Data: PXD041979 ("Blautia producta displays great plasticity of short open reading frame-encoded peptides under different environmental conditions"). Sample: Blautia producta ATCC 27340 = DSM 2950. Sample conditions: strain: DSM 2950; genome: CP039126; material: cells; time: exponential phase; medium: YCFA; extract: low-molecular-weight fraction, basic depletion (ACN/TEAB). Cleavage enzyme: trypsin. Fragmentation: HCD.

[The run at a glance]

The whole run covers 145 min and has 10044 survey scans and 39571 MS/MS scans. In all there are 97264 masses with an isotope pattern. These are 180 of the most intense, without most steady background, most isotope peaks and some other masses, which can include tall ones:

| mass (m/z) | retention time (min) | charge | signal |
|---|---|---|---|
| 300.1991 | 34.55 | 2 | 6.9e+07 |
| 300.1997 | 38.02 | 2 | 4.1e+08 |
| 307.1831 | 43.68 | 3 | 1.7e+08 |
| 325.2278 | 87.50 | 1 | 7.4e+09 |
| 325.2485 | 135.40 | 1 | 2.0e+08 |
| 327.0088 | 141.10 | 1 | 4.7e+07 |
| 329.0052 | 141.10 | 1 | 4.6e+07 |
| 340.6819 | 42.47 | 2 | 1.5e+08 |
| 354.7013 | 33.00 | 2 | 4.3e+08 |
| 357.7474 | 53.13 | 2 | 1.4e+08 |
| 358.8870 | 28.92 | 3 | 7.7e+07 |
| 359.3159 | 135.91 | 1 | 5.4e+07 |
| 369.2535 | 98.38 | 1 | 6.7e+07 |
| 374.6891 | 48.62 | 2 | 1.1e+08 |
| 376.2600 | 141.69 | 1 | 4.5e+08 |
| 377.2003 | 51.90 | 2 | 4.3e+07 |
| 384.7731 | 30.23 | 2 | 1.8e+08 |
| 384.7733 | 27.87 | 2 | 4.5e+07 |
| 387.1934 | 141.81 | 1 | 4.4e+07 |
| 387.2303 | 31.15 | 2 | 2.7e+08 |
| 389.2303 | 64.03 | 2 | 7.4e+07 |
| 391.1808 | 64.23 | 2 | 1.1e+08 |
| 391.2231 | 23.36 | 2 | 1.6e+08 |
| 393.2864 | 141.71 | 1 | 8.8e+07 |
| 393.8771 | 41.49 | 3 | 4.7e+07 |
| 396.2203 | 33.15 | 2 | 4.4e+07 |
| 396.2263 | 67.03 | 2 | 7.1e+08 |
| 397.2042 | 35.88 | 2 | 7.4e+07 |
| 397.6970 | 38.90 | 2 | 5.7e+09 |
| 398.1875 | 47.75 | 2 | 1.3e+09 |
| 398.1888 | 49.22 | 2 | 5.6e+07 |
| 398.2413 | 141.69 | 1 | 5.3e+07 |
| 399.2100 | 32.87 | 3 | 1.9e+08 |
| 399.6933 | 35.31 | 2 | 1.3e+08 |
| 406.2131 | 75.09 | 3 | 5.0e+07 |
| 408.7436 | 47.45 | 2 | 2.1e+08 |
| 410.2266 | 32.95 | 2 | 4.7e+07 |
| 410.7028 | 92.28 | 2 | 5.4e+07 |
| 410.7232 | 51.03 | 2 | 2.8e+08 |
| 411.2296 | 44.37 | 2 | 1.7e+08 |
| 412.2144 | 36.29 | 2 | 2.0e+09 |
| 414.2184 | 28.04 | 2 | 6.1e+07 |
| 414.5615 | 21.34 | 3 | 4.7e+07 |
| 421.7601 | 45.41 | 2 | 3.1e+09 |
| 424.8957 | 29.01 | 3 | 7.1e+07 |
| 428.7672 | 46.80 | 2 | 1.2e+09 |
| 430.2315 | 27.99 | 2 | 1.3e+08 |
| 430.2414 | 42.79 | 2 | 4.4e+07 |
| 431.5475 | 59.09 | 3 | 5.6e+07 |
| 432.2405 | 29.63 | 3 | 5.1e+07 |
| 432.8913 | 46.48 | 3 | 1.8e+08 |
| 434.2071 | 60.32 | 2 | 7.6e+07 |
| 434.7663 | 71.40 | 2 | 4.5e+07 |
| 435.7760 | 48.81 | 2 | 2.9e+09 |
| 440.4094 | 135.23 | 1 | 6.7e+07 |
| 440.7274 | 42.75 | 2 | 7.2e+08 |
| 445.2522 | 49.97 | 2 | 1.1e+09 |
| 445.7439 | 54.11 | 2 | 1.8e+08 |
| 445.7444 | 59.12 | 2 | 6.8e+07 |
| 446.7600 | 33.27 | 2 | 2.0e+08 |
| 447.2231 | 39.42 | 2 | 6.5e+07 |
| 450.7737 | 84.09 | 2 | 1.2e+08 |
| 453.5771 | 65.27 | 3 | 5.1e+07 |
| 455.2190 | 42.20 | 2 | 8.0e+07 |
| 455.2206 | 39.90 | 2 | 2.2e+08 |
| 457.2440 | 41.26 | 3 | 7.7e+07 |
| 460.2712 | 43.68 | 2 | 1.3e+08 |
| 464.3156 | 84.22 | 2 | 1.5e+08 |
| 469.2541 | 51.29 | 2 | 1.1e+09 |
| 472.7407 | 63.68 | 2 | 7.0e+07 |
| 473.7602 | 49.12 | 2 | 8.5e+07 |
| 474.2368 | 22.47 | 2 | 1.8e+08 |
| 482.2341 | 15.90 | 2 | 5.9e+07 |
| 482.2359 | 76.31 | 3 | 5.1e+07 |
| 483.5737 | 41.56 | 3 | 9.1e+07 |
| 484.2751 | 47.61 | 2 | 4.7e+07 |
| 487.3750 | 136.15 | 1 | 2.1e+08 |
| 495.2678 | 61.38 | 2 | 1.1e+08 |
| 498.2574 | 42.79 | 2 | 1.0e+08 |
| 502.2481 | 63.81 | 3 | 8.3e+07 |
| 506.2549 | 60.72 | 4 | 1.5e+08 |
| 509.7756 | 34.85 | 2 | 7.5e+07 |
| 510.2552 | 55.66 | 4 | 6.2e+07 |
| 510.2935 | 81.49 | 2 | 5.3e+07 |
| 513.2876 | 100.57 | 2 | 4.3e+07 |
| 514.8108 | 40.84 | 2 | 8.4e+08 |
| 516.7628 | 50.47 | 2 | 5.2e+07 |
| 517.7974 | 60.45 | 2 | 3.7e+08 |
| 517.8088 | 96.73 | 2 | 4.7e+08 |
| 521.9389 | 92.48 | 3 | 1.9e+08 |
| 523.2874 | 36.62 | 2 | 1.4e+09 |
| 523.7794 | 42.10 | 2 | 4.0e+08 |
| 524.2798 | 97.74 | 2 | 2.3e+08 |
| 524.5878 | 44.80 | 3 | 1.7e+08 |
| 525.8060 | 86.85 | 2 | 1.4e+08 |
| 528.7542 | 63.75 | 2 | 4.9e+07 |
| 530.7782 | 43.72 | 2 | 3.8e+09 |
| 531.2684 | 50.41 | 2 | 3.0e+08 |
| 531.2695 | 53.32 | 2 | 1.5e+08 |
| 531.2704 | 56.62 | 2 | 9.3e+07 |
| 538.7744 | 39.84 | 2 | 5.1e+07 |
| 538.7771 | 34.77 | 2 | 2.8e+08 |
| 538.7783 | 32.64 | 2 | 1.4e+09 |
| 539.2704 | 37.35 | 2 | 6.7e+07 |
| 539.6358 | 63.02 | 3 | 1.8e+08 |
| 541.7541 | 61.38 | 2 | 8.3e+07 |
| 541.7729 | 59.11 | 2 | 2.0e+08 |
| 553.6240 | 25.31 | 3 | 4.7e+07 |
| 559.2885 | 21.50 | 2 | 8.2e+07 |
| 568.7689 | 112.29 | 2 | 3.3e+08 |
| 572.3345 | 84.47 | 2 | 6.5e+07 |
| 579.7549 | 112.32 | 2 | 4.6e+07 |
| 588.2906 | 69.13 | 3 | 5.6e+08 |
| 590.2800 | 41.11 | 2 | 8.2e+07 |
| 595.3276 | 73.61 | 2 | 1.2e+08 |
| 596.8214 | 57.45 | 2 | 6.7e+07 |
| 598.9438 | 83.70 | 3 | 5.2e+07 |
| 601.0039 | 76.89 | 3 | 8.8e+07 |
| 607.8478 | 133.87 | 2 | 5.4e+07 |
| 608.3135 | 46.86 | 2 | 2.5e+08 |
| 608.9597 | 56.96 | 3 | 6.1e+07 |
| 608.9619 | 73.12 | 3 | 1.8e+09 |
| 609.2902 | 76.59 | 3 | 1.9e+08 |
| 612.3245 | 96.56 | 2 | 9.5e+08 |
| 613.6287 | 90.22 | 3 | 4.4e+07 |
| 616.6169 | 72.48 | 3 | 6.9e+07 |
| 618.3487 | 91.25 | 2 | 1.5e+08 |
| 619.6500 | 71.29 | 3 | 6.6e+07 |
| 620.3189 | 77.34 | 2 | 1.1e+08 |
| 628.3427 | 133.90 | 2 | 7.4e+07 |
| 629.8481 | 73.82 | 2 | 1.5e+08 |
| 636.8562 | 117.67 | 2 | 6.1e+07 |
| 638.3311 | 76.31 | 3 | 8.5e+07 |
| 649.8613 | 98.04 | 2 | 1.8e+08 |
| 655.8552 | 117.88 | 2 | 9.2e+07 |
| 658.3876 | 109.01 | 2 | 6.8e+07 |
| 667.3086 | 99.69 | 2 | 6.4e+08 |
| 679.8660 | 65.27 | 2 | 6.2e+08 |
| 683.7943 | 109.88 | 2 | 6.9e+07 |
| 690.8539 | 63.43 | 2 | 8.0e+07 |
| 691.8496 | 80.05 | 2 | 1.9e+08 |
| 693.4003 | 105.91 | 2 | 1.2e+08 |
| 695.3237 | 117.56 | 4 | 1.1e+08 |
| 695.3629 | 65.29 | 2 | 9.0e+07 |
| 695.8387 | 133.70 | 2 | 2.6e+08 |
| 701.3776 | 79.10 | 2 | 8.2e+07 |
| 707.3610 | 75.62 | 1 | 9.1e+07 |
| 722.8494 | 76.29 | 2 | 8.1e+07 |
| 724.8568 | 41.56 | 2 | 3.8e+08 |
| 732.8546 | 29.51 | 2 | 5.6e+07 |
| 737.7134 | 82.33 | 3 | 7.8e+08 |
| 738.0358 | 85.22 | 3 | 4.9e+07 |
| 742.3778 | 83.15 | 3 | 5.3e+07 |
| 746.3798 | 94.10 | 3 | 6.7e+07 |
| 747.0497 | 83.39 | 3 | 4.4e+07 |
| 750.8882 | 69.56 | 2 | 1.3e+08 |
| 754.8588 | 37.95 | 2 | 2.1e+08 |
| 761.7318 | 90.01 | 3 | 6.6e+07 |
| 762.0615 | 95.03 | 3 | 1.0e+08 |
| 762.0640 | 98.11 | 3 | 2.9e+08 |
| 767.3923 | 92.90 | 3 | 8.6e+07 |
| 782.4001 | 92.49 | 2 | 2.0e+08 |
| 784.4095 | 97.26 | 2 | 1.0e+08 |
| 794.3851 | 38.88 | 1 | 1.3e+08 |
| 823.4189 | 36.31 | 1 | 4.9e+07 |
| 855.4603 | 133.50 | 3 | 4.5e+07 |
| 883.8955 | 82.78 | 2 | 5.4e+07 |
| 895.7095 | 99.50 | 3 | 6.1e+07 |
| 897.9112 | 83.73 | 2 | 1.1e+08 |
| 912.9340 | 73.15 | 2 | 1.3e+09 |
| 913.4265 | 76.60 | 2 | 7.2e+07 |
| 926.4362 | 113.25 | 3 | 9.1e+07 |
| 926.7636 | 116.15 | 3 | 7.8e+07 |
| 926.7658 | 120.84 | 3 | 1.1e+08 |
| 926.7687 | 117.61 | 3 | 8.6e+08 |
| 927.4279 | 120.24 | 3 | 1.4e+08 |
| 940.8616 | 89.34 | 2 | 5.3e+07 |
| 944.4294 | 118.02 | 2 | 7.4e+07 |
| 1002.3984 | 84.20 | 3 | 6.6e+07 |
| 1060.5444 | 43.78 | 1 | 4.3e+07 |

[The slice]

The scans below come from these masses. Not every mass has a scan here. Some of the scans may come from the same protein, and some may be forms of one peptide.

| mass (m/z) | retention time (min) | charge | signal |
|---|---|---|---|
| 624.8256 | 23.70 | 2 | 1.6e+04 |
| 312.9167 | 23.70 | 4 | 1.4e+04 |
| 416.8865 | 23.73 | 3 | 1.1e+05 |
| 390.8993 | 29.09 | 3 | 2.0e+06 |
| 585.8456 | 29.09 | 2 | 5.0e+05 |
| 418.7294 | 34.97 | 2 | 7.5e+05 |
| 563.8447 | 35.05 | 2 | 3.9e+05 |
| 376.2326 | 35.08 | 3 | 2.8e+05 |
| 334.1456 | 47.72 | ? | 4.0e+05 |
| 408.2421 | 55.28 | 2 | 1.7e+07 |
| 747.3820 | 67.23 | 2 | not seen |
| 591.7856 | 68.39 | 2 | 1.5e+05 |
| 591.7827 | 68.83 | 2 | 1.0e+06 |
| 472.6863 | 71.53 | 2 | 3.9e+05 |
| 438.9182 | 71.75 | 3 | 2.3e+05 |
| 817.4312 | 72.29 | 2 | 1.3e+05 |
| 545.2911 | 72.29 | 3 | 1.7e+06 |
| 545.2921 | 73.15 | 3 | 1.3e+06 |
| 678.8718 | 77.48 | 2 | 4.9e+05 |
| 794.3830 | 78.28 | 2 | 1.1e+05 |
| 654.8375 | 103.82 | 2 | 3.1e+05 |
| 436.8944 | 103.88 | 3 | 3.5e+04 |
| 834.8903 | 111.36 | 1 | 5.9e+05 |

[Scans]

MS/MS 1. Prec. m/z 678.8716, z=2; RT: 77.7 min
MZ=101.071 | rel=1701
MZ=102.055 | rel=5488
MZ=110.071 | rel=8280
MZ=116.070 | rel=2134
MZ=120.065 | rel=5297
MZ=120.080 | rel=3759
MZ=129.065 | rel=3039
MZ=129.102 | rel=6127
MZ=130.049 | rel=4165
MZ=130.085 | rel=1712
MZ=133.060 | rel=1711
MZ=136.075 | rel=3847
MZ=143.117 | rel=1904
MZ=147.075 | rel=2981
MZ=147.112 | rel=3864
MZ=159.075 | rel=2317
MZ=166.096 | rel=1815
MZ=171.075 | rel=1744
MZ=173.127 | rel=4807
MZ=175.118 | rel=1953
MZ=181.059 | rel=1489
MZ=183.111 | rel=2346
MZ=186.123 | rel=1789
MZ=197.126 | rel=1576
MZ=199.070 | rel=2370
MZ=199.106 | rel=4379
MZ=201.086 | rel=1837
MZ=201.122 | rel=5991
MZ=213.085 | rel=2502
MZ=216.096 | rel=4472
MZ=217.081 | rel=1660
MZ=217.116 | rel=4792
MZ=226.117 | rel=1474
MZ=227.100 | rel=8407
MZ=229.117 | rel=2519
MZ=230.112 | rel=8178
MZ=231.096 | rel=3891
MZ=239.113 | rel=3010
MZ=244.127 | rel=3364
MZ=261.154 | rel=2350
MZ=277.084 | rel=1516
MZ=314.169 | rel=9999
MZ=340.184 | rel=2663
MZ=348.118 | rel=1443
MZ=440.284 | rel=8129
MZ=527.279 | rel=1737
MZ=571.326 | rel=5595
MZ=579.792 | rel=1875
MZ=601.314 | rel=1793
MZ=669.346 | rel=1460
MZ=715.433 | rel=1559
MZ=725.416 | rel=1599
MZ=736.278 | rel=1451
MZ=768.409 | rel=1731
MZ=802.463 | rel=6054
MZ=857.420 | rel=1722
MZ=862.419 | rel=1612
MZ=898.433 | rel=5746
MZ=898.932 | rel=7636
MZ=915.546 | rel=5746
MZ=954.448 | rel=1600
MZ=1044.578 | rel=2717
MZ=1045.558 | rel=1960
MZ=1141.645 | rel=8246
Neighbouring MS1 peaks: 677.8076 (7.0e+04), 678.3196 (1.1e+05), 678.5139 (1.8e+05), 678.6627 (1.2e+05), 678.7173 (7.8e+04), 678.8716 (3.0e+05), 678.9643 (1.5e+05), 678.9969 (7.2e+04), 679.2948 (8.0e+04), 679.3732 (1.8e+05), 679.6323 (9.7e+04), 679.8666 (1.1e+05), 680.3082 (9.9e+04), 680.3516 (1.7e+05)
Assignment: TNPEISLEVLNK, 99%
Source protein: Glutamate--tRNA ligase (gltX, A0ABX6JHX6)
Interpreted peaks: 1141.65 y10, 129.10 y1-H2O, 802.46 y7, 915.55 y8, 571.33 y10(2+), 102.06 Imm-E, 216.10 b2, 147.11 y1, 244.13 y2-NH3, 1044.58 y9, 340.18 int PEI, 199.07 b2-NH3, 261.15 y2, 130.09 y1-NH3, 715.43 y6, 669.35 int PEISLE

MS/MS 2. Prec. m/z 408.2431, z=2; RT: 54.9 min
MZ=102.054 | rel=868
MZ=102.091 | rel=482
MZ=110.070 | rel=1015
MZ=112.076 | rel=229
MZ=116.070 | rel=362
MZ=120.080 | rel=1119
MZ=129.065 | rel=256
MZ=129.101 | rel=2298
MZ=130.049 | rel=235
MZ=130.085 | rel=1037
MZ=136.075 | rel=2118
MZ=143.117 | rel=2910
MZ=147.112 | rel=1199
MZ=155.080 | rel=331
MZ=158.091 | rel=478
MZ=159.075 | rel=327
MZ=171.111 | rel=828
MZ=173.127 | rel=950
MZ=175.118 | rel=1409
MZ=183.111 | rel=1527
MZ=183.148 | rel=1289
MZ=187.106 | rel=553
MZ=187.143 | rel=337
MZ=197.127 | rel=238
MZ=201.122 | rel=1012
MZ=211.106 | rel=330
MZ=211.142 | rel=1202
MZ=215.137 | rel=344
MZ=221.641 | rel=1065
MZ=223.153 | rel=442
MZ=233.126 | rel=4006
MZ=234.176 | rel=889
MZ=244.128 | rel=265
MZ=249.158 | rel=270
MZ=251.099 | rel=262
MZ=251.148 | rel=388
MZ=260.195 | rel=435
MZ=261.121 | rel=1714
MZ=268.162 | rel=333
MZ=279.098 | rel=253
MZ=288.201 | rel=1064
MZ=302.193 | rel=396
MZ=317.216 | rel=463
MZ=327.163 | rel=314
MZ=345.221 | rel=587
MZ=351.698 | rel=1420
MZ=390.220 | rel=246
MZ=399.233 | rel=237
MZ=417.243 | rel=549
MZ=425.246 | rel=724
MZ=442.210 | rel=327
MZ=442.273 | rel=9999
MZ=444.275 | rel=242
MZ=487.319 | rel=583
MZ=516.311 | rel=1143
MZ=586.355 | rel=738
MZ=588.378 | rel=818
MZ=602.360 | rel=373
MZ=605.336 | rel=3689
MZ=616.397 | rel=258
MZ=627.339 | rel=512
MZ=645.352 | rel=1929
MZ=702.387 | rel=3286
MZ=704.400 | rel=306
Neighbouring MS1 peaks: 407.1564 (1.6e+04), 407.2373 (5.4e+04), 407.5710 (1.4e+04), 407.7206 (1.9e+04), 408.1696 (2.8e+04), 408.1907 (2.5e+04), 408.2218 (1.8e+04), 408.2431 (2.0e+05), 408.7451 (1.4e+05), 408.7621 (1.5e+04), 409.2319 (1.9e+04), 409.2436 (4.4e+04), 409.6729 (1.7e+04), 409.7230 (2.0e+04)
Assignment: LPYPGLR, 99%
Source protein: Uncharacterized protein (GXM18_27270, A0ABX6JHK3)
Interpreted peaks: 442.27 y4, 233.13 int PY-CO, 605.34 y5, 702.39 y6, 143.12 int GL-CO, 136.08 Imm-Y, 261.12 int PY, 351.70 y6(2+), 175.12 y1, 183.15 a2, 211.14 b2, 221.64 y4(2+), 288.20 y2, 171.11 int GL, 425.25 y4-NH3, 345.22 y3, 158.09 y1-NH3, 268.16 int PGL, 155.08 int PG, 399.23 prec-H2O(2+)

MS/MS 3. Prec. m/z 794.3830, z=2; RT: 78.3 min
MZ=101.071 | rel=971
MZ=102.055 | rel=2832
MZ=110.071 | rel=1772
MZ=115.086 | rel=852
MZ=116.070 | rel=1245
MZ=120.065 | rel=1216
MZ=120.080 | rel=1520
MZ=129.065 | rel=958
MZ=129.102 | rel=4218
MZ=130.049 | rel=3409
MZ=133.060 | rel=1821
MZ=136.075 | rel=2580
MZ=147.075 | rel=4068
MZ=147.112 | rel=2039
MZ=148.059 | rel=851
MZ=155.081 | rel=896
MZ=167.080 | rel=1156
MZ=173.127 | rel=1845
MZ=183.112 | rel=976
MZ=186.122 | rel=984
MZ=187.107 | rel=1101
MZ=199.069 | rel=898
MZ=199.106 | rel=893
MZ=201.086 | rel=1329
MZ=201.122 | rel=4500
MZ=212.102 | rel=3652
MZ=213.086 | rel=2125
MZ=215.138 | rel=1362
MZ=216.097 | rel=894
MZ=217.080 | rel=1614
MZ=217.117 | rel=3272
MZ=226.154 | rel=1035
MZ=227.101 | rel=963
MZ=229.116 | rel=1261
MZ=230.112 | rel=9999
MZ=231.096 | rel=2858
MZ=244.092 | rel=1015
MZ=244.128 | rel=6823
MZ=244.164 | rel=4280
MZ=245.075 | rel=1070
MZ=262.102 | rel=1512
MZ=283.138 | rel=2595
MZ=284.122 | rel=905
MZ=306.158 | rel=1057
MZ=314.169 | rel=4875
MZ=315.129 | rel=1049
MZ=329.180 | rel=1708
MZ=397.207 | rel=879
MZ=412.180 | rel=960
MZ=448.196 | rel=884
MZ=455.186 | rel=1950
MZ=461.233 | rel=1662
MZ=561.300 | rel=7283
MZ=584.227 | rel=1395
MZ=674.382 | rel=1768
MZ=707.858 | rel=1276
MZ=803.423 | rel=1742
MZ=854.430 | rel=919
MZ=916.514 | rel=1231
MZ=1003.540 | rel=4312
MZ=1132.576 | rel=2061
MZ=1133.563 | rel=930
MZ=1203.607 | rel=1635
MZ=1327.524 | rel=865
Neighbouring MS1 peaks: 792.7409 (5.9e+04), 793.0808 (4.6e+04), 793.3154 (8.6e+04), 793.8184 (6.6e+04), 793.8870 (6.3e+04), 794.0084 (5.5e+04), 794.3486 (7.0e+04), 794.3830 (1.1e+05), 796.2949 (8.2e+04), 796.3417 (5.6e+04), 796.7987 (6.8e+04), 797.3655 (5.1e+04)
Assignment: GDPNAESIELPGYPK with an M+1 precursor, 90%
Source protein: Uncharacterized protein (GXM18_15580, A0ABX6J9N7)
Interpreted peaks: 561.30 y5, 1003.54 y9, 244.16 y2, 129.10 y1-H2O, 102.06 Imm-E, 283.14 int PNA, 136.08 Imm-Y, 1132.58 y10, 147.11 y1, 455.19 b5, 674.38 y6, 803.42 y7, 1203.61 y11, 584.23 b6, 707.86 y13(2+), 916.51 y8, 315.13 int NAE, 226.15 y2-H2O, 412.18 int PNAE, 397.21 int ELPG

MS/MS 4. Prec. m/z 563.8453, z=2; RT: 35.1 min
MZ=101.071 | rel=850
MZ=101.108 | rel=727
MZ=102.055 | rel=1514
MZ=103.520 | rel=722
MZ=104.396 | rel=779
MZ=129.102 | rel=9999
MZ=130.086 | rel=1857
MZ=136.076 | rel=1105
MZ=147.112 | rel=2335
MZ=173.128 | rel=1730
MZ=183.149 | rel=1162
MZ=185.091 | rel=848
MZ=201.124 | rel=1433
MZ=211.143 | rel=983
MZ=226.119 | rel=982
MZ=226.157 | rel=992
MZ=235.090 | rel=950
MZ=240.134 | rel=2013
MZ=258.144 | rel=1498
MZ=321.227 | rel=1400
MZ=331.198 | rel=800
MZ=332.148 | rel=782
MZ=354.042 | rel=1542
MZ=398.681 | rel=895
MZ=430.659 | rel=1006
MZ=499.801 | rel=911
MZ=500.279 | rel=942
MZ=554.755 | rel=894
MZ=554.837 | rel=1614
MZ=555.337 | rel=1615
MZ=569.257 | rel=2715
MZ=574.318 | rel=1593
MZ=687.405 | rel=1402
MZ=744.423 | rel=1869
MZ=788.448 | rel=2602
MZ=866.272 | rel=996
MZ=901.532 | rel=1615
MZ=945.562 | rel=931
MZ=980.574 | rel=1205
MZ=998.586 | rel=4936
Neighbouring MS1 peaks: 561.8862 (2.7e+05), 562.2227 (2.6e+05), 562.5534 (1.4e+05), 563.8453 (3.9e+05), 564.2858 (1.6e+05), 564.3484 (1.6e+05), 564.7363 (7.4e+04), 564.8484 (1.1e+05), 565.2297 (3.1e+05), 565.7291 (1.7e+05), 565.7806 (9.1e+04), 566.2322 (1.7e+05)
Assignment: KPLTLAQVEK, 99%
Source protein: DUF2800 domain-containing protein (GXM18_27320, A0ABX6JF89)
Interpreted peaks: 129.10 y1-H2O, 998.59 y9, 788.45 y7, 147.11 y1, 130.09 y1-NH3, 555.34 prec-H2O(2+) M+1, 901.53 y8, 554.84 prec-H2O(2+), 574.32 y5, 102.06 Imm-E, 258.14 y2-H2O, 687.41 y6, 321.23 b3-H2O, 980.57 b9, 183.15 int PL-CO, 226.16 b2, 211.14 int PL, 499.80 y9(2+), 101.07 Imm-Q, 101.11 a1

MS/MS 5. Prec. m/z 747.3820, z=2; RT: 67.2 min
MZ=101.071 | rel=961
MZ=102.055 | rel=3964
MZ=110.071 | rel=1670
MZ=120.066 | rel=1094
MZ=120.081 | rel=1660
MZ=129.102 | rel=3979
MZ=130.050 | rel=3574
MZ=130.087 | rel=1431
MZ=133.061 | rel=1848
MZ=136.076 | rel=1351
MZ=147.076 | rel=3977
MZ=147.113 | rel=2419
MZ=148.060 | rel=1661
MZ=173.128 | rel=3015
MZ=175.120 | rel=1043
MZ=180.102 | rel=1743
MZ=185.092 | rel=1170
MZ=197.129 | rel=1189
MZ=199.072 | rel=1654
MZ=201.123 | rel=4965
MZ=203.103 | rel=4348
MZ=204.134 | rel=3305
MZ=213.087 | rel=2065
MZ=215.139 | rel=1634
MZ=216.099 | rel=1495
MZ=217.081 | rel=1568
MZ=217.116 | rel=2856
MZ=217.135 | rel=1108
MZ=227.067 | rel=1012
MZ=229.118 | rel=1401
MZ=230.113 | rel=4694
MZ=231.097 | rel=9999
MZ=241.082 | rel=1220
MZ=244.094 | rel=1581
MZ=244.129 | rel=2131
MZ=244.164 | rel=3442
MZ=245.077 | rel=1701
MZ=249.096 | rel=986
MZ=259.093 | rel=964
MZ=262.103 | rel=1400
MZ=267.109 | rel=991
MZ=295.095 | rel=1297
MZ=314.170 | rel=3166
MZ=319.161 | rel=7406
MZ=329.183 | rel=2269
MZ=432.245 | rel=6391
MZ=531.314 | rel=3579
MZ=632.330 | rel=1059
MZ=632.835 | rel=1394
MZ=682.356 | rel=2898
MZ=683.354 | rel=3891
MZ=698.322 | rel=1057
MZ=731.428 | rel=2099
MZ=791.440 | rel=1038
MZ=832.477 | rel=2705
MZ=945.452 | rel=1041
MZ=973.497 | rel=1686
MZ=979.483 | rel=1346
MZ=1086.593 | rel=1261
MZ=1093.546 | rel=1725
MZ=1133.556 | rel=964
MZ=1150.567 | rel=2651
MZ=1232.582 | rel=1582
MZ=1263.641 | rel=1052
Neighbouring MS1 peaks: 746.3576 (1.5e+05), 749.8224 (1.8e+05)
Assignment: TELGNM[Oxidation]TSIVLN[Deamidated]GK, 99%
Source protein: Uncharacterized protein (GXM18_27270, A0ABX6JHK3)
Interpreted peaks: 231.10 b2, 319.16 y3, 432.25 y4, 203.10 a2, 129.10 y1-H2O, 102.06 Imm-E, 531.31 y5, 204.13 y2, 832.48 y8, 1150.57 y11, 147.11 y1, 731.43 y7, 213.09 b2-H2O, 1093.55 y10, 130.09 y1-NH3, 632.84 y12(2+) M+1, 632.33 y12(2+), 1133.56 y11-NH3

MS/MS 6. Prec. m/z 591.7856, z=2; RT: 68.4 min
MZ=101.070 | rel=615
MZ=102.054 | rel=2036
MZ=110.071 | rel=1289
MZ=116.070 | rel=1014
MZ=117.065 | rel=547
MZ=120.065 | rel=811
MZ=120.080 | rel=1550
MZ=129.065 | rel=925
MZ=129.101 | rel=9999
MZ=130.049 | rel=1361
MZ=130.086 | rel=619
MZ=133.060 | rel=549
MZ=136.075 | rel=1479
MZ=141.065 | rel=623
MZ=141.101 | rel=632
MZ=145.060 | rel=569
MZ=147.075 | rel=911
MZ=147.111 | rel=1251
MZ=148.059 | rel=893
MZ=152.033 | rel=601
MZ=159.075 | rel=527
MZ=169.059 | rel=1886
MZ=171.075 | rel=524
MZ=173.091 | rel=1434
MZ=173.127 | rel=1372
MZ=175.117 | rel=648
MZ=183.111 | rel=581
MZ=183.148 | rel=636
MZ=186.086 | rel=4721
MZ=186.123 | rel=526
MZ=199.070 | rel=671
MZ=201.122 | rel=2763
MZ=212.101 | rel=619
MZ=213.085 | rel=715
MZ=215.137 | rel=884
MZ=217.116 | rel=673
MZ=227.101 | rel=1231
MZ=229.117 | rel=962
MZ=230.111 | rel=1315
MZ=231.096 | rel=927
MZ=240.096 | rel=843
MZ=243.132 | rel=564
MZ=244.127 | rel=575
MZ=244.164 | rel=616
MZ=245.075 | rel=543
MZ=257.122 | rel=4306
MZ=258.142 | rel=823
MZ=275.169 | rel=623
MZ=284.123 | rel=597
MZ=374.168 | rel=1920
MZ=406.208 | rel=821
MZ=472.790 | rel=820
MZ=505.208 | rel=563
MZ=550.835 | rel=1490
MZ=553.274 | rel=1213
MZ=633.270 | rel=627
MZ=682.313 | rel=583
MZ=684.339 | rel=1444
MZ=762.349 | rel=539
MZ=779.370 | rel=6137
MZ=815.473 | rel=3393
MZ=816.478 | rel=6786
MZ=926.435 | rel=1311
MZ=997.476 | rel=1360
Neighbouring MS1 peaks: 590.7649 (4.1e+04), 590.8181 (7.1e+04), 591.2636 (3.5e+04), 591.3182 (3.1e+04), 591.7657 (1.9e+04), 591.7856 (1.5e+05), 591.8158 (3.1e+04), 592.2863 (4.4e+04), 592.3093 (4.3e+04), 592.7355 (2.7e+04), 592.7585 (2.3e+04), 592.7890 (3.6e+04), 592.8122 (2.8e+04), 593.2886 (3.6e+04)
Assignment: GQAFPEFMQK, 99%
Source protein: 3-isopropylmalate dehydratase small subunit (leuD, A0ABX6J4C6)
Interpreted peaks: 129.10 y1-H2O, 779.37 y6, 186.09 b2, 257.12 b3, 102.05 Imm-E, 374.17 int FPE, 169.06 b2-NH3, 120.08 Imm-F, 997.48 y8, 926.44 y7, 147.11 y1, 553.27 y4, 240.10 b3-NH3, 258.14 y2-NH3, 406.21 y3, 275.17 y2, 130.09 y1-NH3, 101.07 Imm-Q, 682.31 y5, 505.21 int PEFM, 762.35 y6-NH3

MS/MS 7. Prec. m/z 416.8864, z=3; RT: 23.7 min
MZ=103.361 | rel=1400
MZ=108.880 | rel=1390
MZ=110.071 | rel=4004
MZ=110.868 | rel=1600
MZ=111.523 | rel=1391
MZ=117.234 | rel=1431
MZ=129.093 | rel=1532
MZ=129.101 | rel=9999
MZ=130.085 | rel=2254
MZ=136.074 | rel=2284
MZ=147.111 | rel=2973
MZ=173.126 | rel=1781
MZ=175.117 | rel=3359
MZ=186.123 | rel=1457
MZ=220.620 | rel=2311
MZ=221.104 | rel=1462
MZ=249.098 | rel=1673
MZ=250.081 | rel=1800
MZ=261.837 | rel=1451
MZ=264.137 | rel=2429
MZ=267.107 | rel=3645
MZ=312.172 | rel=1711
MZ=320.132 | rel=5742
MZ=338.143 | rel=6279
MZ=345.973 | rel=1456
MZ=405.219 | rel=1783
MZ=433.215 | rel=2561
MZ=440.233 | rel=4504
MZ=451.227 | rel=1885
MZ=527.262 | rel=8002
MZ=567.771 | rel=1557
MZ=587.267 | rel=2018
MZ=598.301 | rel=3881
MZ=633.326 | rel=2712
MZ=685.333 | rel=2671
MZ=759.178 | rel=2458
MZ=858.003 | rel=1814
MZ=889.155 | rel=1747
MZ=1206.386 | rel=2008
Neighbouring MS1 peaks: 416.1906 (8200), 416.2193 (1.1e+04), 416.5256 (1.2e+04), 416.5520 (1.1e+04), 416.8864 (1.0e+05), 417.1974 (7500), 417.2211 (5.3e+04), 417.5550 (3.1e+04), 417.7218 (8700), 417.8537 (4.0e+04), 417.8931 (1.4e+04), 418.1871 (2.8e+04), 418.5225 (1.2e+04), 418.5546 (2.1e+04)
Assignment: EHALLSASGAHR, 99%
Source protein: DUF2800 domain-containing protein (GXM18_27320, A0ABX6JF89)
Interpreted peaks: 527.26 y5, 338.14 b3, 320.13 b3-H2O, 440.23 y4, 110.07 Imm-H, 598.30 y6, 267.11 b2, 175.12 y1, 633.33 b6-H2O, 685.33 y7, 433.22 b4-H2O, 264.14 y5(2+), 220.62 y4(2+), 451.23 b4, 312.17 y2, 249.10 b2-H2O

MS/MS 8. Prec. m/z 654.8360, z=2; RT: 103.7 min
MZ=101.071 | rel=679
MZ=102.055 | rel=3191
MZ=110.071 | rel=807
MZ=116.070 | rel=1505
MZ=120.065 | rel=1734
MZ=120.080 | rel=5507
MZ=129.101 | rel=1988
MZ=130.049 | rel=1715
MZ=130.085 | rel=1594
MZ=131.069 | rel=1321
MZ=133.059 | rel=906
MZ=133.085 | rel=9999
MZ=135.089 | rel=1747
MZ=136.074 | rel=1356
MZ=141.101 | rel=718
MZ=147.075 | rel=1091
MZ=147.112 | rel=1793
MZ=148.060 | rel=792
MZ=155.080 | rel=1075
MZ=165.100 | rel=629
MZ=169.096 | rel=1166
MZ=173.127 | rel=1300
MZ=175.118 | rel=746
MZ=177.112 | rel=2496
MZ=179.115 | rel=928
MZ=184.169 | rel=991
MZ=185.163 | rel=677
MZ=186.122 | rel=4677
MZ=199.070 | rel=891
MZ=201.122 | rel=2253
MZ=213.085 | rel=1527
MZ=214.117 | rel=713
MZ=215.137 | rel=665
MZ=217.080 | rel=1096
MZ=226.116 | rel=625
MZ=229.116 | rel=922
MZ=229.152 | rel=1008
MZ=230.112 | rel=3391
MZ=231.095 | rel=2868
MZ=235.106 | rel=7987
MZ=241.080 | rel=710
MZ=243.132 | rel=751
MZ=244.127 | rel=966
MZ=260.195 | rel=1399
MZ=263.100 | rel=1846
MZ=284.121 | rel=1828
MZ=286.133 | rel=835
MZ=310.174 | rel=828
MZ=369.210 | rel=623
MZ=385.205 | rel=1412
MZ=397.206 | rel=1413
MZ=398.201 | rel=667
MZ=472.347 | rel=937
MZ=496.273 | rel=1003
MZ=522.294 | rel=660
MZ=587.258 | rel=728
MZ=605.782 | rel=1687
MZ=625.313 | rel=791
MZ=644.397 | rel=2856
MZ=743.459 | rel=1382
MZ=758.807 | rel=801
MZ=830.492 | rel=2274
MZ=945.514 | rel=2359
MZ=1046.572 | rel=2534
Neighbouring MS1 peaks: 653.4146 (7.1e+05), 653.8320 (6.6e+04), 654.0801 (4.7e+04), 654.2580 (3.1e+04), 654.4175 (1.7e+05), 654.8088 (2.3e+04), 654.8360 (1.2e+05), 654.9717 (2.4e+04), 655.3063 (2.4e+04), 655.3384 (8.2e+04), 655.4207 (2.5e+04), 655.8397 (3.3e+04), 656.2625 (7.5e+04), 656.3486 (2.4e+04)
Assignment: DFTDSVGDLVIK, 99%
Source protein: DUF2800 domain-containing protein (GXM18_27320, A0ABX6JF89)
Interpreted peaks: 235.11 a2, 120.08 Imm-F, 644.40 y6, 1046.57 y10, 945.51 y9, 830.49 y8, 129.10 y1-H2O, 263.10 b2, 147.11 y1, 130.09 y1-NH3, 385.21 int VGDL, 260.20 y2, 743.46 y7, 244.13 int SVG, 472.35 y4, 226.12 int SVG-H2O

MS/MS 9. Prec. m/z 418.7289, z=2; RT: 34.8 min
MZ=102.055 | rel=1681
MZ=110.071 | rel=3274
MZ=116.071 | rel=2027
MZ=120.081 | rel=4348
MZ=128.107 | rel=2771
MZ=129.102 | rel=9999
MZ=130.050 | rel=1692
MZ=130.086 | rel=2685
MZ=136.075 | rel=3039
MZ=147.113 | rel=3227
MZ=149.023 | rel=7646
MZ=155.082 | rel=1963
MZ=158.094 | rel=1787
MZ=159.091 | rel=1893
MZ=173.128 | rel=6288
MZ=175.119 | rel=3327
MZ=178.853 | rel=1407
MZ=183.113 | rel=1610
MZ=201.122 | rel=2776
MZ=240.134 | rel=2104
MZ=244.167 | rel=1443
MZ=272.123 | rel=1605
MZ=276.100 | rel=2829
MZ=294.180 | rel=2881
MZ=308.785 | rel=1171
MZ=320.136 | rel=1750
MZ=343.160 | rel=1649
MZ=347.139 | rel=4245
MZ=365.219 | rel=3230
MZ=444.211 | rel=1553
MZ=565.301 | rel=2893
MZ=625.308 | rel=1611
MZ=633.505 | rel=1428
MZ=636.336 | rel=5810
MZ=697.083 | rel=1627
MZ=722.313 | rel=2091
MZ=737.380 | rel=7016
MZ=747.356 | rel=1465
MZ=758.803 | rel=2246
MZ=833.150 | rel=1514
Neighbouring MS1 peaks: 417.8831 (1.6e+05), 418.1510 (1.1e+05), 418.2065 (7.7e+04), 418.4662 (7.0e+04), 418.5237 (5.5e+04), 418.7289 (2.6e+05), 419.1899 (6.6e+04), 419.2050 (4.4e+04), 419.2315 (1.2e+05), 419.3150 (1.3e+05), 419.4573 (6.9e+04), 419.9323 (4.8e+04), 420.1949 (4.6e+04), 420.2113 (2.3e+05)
Assignment: VTAAEAFK, 95%
Source protein: DUF2800 domain-containing protein (GXM18_27320, A0ABX6JF89)
Interpreted peaks: 129.10 y1-H2O, 737.38 y7, 173.13 a2, 636.34 y6, 120.08 Imm-F, 365.22 y3, 147.11 y1, 565.30 y5, 294.18 y2, 201.12 b2, 130.09 y1-NH3, 102.06 Imm-E, 343.16 int AAEA, 183.11 b2-H2O, 272.12 int AAE, 244.17 a3

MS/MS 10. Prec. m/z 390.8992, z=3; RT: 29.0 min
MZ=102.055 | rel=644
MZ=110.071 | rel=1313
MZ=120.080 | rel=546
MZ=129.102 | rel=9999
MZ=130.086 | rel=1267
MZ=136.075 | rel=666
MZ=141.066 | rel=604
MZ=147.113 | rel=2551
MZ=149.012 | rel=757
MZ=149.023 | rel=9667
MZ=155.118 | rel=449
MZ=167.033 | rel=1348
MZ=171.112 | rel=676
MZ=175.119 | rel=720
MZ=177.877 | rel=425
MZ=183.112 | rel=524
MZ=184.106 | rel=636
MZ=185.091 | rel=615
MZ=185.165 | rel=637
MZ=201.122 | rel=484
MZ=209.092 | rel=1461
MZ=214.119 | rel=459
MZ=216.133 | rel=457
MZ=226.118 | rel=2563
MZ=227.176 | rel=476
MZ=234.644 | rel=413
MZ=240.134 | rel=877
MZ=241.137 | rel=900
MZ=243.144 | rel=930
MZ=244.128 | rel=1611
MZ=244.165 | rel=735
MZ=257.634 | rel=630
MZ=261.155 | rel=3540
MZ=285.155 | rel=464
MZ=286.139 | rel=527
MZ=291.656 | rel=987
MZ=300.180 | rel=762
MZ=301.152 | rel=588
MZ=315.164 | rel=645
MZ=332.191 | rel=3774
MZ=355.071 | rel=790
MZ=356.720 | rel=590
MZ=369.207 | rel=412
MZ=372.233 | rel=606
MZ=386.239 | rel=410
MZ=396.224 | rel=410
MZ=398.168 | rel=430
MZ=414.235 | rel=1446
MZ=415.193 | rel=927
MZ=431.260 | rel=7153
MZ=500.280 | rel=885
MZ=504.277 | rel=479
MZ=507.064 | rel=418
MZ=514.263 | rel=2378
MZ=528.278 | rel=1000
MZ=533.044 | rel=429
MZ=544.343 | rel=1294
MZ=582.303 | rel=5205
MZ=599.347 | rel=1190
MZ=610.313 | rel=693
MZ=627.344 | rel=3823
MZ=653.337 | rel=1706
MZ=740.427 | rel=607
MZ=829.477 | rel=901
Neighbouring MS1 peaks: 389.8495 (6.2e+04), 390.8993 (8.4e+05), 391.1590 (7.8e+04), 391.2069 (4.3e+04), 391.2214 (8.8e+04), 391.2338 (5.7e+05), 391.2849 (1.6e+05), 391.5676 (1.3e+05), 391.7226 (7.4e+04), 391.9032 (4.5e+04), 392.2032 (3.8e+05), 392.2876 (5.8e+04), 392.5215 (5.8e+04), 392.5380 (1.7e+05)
Assignment: VNKGDIIVANK, 99%
Source protein: 3-isopropylmalate dehydratase small subunit (leuD, A0ABX6J4C6)
Interpreted peaks: 129.10 y1-H2O, 431.26 y4, 627.34 b6, 332.19 y3, 261.16 y2, 147.11 y1, 514.26 b5, 244.13 y2-NH3, 414.24 y4-NH3, 544.34 y5, 130.09 y1-NH3, 599.35 a6, 243.14 y2-H2O, 415.19 int NKGD, 829.48 y8, 610.31 b6-NH3, 315.16 y3-NH3, 257.63 b5(2+), 740.43 b7, 301.15 int KGD, 286.14 int GDI, 504.28 b10-NH3(2+), 285.16 int VAN, 214.12 b2, 216.13 y4(2+)

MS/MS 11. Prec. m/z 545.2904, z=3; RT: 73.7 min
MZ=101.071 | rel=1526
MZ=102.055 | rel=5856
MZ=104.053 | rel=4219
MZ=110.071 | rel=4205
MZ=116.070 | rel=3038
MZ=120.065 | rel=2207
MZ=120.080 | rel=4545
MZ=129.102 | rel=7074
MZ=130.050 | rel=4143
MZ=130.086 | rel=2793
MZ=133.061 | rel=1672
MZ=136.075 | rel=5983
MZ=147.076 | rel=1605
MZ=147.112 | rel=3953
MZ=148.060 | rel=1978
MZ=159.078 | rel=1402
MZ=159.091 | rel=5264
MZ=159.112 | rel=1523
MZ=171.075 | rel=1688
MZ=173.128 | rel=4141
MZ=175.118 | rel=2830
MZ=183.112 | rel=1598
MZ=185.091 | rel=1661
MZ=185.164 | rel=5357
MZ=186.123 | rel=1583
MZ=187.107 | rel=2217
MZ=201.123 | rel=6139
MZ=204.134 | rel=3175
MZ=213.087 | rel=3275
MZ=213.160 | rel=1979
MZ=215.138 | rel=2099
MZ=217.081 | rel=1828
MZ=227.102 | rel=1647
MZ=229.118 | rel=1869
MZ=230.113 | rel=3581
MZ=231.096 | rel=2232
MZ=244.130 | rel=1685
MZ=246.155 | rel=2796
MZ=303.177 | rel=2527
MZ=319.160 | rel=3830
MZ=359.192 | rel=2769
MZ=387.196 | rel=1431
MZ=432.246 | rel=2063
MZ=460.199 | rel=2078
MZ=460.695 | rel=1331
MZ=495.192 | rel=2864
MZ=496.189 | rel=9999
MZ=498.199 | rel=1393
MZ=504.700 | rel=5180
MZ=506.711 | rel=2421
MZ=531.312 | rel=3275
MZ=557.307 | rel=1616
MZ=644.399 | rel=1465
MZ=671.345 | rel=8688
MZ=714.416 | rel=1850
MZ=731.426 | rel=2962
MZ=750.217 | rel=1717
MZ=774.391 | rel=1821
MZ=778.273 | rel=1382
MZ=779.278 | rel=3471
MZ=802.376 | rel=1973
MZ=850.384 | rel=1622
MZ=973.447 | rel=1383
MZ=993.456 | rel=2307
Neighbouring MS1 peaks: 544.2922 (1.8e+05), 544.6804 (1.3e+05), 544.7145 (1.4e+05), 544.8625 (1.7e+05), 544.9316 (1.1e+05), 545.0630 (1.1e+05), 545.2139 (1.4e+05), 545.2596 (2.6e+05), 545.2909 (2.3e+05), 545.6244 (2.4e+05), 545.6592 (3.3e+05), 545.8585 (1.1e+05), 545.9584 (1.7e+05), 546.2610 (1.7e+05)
Against scan 5, the neutral mass is about 140.10 Da heavier. The peaks in common include that scan's y1, y2, y3, y4, y5 and y7.
Assignment: RTELGNMTSIVLN[Deamidated]GK, 99%
Source protein: Uncharacterized protein (GXM18_27270, A0ABX6JHK3)
Interpreted peaks: 671.35 b6, 129.10 y1-H2O, 102.06 Imm-E, 104.05 Imm-M, 147.11 y1, 319.16 y3, 531.31 y5, 204.13 y2, 731.43 y7, 130.09 y1-NH3, 187.11 y2-NH3, 432.25 y4, 802.38 b7, 774.39 a7, 557.31 b5, 186.12 y2-H2O, 644.40 y6, 387.20 b3, 973.45 b9-NH3

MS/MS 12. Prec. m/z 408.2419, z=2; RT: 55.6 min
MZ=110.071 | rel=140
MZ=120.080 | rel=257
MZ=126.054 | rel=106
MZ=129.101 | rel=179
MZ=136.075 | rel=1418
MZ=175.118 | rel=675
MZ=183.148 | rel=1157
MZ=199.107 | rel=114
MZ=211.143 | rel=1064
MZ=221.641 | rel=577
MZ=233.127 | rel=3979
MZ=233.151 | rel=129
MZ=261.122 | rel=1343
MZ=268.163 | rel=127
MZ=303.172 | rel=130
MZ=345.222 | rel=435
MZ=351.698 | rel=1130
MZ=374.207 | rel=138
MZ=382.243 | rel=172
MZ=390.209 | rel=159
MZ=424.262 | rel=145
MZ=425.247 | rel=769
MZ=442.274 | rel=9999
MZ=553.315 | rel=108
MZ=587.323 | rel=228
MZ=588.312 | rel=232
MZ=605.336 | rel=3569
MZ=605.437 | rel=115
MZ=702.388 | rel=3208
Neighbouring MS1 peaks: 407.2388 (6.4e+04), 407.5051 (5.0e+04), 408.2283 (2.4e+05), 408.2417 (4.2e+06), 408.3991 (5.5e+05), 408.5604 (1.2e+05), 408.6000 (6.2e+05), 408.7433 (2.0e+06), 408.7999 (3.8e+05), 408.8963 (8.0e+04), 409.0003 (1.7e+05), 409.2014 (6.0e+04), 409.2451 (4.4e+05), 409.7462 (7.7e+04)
The same precursor as scan 2. Recurring here: that scan's b2, y1, y3, y4, y4(2+), y5, y6 and y6(2+).
Assignment: LPYPGLR, 99%
Source protein: Uncharacterized protein (GXM18_27270, A0ABX6JHK3)
Interpreted peaks: 442.27 y4, 233.13 int PY-CO, 605.34 y5, 702.39 y6, 136.08 Imm-Y, 261.12 int PY, 183.15 a2, 351.70 y6(2+), 211.14 b2, 425.25 y4-NH3, 175.12 y1, 221.64 y4(2+), 345.22 y3, 588.31 y5-NH3, 424.26 y4-H2O, 374.21 b3, 303.17 y5(2+), 268.16 int PGL

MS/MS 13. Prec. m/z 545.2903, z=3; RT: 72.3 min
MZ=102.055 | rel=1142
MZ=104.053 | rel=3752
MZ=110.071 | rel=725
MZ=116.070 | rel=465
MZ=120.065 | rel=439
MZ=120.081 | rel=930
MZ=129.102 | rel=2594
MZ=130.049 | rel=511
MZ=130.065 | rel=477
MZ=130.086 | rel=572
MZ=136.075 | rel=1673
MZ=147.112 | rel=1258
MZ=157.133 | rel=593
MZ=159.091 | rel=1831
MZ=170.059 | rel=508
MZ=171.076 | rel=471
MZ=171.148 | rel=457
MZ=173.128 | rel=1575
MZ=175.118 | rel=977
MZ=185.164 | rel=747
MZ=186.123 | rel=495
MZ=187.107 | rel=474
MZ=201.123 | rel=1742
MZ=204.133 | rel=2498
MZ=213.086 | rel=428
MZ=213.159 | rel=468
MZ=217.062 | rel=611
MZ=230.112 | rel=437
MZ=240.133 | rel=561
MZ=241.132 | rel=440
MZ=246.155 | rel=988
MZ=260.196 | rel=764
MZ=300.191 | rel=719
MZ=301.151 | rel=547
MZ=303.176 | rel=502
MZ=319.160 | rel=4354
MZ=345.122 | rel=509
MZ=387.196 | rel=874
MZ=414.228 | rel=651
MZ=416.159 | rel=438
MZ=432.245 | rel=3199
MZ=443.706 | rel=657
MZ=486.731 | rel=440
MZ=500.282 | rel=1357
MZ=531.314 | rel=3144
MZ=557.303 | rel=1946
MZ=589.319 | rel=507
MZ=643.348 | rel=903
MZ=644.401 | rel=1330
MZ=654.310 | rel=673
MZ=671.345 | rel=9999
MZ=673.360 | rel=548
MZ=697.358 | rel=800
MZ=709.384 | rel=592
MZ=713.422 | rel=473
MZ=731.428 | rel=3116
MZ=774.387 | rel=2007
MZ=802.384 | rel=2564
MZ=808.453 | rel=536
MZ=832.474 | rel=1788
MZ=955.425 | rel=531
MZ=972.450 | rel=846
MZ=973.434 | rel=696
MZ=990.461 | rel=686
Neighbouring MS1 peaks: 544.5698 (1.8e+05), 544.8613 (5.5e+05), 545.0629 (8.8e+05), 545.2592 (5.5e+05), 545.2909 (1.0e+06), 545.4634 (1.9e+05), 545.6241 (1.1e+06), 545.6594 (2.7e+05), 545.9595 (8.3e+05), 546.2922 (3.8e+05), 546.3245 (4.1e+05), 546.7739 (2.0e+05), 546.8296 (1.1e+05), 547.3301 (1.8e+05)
Same precursor as scan 11. The peaks in common include that scan's b7, y1, y2, y3, y4, y5, y6 and y7.
Assignment: RTELGNMTSIVLN[Deamidated]GK, 99%
Source protein: Uncharacterized protein (GXM18_27270, A0ABX6JHK3)
Interpreted peaks: 671.35 b6, 319.16 y3, 104.05 Imm-M, 432.25 y4, 531.31 y5, 731.43 y7, 129.10 y1-H2O, 802.38 b7, 204.13 y2, 774.39 a7, 557.30 b5, 832.47 y8, 201.12 int SI, 173.13 int SI-CO, 500.28 b4, 644.40 y6, 147.11 y1, 102.06 Imm-E, 643.35 a6, 387.20 b3, 972.45 b9-H2O, 185.16 int IV-CO, 300.19 int SIV, 973.43 b9-NH3, 990.46 b9, 443.71 b8-NH3(2+), 130.09 y1-NH3, 301.15 y3-H2O, 186.12 y2-H2O, 187.11 y2-NH3, 713.42 y7-H2O, 213.16 int IV, 486.73 b9-H2O(2+)

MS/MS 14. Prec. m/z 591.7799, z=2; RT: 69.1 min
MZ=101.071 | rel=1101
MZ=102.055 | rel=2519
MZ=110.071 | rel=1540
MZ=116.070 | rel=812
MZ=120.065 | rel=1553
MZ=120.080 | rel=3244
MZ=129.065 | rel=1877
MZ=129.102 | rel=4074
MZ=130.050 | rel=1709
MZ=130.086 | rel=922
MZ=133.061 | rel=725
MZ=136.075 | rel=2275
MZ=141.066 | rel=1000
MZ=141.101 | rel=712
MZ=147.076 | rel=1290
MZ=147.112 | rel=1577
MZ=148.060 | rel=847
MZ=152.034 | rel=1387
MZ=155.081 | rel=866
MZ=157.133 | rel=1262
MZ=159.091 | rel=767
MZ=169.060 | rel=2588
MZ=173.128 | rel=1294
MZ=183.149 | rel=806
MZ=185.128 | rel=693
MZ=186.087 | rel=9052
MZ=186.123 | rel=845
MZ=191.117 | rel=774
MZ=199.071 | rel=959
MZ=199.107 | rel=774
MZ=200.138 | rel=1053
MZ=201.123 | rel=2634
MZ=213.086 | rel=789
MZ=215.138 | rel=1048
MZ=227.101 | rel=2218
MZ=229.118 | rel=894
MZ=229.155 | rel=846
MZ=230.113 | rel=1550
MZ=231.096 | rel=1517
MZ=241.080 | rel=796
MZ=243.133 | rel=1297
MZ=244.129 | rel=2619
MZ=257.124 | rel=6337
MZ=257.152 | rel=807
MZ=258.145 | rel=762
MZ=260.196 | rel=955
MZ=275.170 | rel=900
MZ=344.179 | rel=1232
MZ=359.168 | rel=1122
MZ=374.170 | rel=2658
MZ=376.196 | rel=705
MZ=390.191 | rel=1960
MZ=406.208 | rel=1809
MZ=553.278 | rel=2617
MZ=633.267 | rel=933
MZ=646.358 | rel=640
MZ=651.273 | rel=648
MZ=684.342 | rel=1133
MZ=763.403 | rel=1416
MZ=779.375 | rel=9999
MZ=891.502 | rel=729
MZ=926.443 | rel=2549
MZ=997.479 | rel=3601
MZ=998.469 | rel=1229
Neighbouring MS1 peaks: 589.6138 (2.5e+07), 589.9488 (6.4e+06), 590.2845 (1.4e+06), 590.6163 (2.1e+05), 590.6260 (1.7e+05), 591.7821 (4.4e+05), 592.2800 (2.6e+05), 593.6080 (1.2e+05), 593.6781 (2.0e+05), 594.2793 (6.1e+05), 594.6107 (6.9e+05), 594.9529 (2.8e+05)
Same precursor as scan 6. The peaks in common include that scan's b3, y1, y2, y3, y4, y6, y7 and y8.
Assignment: GQAFPEFMQK, 90%
Source protein: 3-isopropylmalate dehydratase small subunit (leuD, A0ABX6J4C6)
Interpreted peaks: 779.38 y6, 186.09 b2, 257.12 b3, 129.10 y1-H2O, 997.48 y8, 120.08 Imm-F, 374.17 int FPE, 553.28 y4, 169.06 b2-NH3, 926.44 y7, 102.06 Imm-E, 227.10 int PE, 390.19 y6(2+), 406.21 y3, 147.11 y1, 101.07 Imm-Q, 633.27 int PEFMQ, 130.09 y1-NH3, 275.17 y2, 199.11 int PE-CO, 258.15 y2-NH3

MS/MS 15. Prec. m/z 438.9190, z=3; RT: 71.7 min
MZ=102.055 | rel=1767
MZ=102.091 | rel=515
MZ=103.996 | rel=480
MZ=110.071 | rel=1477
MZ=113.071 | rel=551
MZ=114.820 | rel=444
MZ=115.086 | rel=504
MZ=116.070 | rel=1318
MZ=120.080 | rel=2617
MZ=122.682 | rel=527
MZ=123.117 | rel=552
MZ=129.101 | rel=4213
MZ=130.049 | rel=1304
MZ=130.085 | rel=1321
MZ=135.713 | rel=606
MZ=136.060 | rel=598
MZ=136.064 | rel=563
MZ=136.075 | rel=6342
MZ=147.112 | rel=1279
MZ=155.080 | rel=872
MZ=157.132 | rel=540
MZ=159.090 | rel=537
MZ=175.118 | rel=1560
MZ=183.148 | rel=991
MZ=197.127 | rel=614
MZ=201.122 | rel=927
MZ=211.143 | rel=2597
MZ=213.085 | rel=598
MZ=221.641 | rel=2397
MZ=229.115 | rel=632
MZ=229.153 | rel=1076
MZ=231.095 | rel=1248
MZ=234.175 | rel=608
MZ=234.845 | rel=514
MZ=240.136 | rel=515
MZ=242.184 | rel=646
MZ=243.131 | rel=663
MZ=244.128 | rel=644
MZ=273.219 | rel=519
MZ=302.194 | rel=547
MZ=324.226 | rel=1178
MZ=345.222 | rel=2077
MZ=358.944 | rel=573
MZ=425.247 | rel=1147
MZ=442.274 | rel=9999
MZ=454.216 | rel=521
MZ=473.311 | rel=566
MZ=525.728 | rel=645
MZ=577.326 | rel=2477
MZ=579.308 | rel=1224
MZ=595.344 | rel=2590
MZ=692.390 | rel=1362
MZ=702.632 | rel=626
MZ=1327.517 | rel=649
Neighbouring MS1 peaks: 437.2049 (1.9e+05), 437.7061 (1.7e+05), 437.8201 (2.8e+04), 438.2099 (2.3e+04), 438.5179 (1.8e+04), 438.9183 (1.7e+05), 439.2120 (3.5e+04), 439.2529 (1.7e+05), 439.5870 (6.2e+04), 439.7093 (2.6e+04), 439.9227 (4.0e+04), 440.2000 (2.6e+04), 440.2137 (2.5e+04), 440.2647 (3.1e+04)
Compared with scan 2, this peptide measures about 499.26 Da heavier. The peaks in common include that scan's y1, y3, y4 and y4(2+).
Assignment: EEIKLPYPGLR, 50%
Source protein: Uncharacterized protein (GXM18_27270, A0ABX6JHK3), if the peptide is right
Interpreted peaks: 442.27 y4, 136.08 Imm-Y, 211.14 int LP, 595.34 b5-H2O, 221.64 y4(2+), 345.22 y3, 102.06 a1, 175.12 y1, 692.39 b6-H2O, 231.10 a2, 425.25 y4-NH3, 183.15 int LP-CO, 155.08 int PG, 242.18 int IK

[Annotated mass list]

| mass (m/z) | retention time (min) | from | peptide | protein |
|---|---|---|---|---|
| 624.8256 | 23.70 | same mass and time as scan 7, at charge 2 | EHALLSASGAHR | DUF2800 domain-containing protein (A0ABX6JF89) |
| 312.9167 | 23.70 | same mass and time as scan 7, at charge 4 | EHALLSASGAHR | DUF2800 domain-containing protein (A0ABX6JF89) |
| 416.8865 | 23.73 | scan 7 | EHALLSASGAHR | DUF2800 domain-containing protein (A0ABX6JF89) |
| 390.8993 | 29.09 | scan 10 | VNKGDIIVANK | leuD |
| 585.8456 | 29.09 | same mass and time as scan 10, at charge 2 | VNKGDIIVANK | leuD |
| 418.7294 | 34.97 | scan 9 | VTAAEAFK | DUF2800 domain-containing protein (A0ABX6JF89) |
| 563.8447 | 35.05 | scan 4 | KPLTLAQVEK | DUF2800 domain-containing protein (A0ABX6JF89) |
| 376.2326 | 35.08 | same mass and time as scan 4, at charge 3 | KPLTLAQVEK | DUF2800 domain-containing protein (A0ABX6JF89) |
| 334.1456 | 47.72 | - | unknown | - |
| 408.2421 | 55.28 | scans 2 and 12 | LPYPGLR | Uncharacterized protein (A0ABX6JHK3) |
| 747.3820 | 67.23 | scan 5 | TELGNM[Oxidation]TSIVLN[Deamidated]GK | Uncharacterized protein (A0ABX6JHK3) |
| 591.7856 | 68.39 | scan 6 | GQAFPEFMQK | leuD |
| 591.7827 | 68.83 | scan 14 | GQAFPEFMQK | leuD |
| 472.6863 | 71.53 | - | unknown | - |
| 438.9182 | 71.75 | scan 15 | EEIKLPYPGLR (uncertain) | Uncharacterized protein (A0ABX6JHK3), if the peptide is right |
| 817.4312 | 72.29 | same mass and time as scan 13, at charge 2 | RTELGNMTSIVLN[Deamidated]GK | Uncharacterized protein (A0ABX6JHK3) |
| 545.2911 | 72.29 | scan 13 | RTELGNMTSIVLN[Deamidated]GK | Uncharacterized protein (A0ABX6JHK3) |
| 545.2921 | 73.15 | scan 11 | RTELGNMTSIVLN[Deamidated]GK | Uncharacterized protein (A0ABX6JHK3) |
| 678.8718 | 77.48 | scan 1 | TNPEISLEVLNK | gltX |
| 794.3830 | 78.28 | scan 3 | GDPNAESIELPGYPK with an M+1 precursor | Uncharacterized protein (A0ABX6J9N7) |
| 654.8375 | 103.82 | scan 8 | DFTDSVGDLVIK | DUF2800 domain-containing protein (A0ABX6JF89) |
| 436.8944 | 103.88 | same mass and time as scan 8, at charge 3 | DFTDSVGDLVIK | DUF2800 domain-containing protein (A0ABX6JF89) |
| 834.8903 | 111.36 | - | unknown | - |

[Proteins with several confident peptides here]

- Scans 2, 5, 11, 12 and 13: 3 peptides of Uncharacterized protein (GXM18_27270, A0ABX6JHK3). These scans cover residues 7-13 and 18-32 of its 72 residues. Scan 15 may belong here too.
- Scans 4, 7, 8 and 9: 4 peptides of DUF2800 domain-containing protein (GXM18_27320, A0ABX6JF89). These scans cover residues 7-18, 334-343, 349-360 and 381-388 of its 394 residues.
- Scans 6, 10 and 14: 2 peptides of 3-isopropylmalate dehydratase small subunit (leuD, A0ABX6J4C6). These scans cover residues 49-59 and 138-147 of its 162 residues.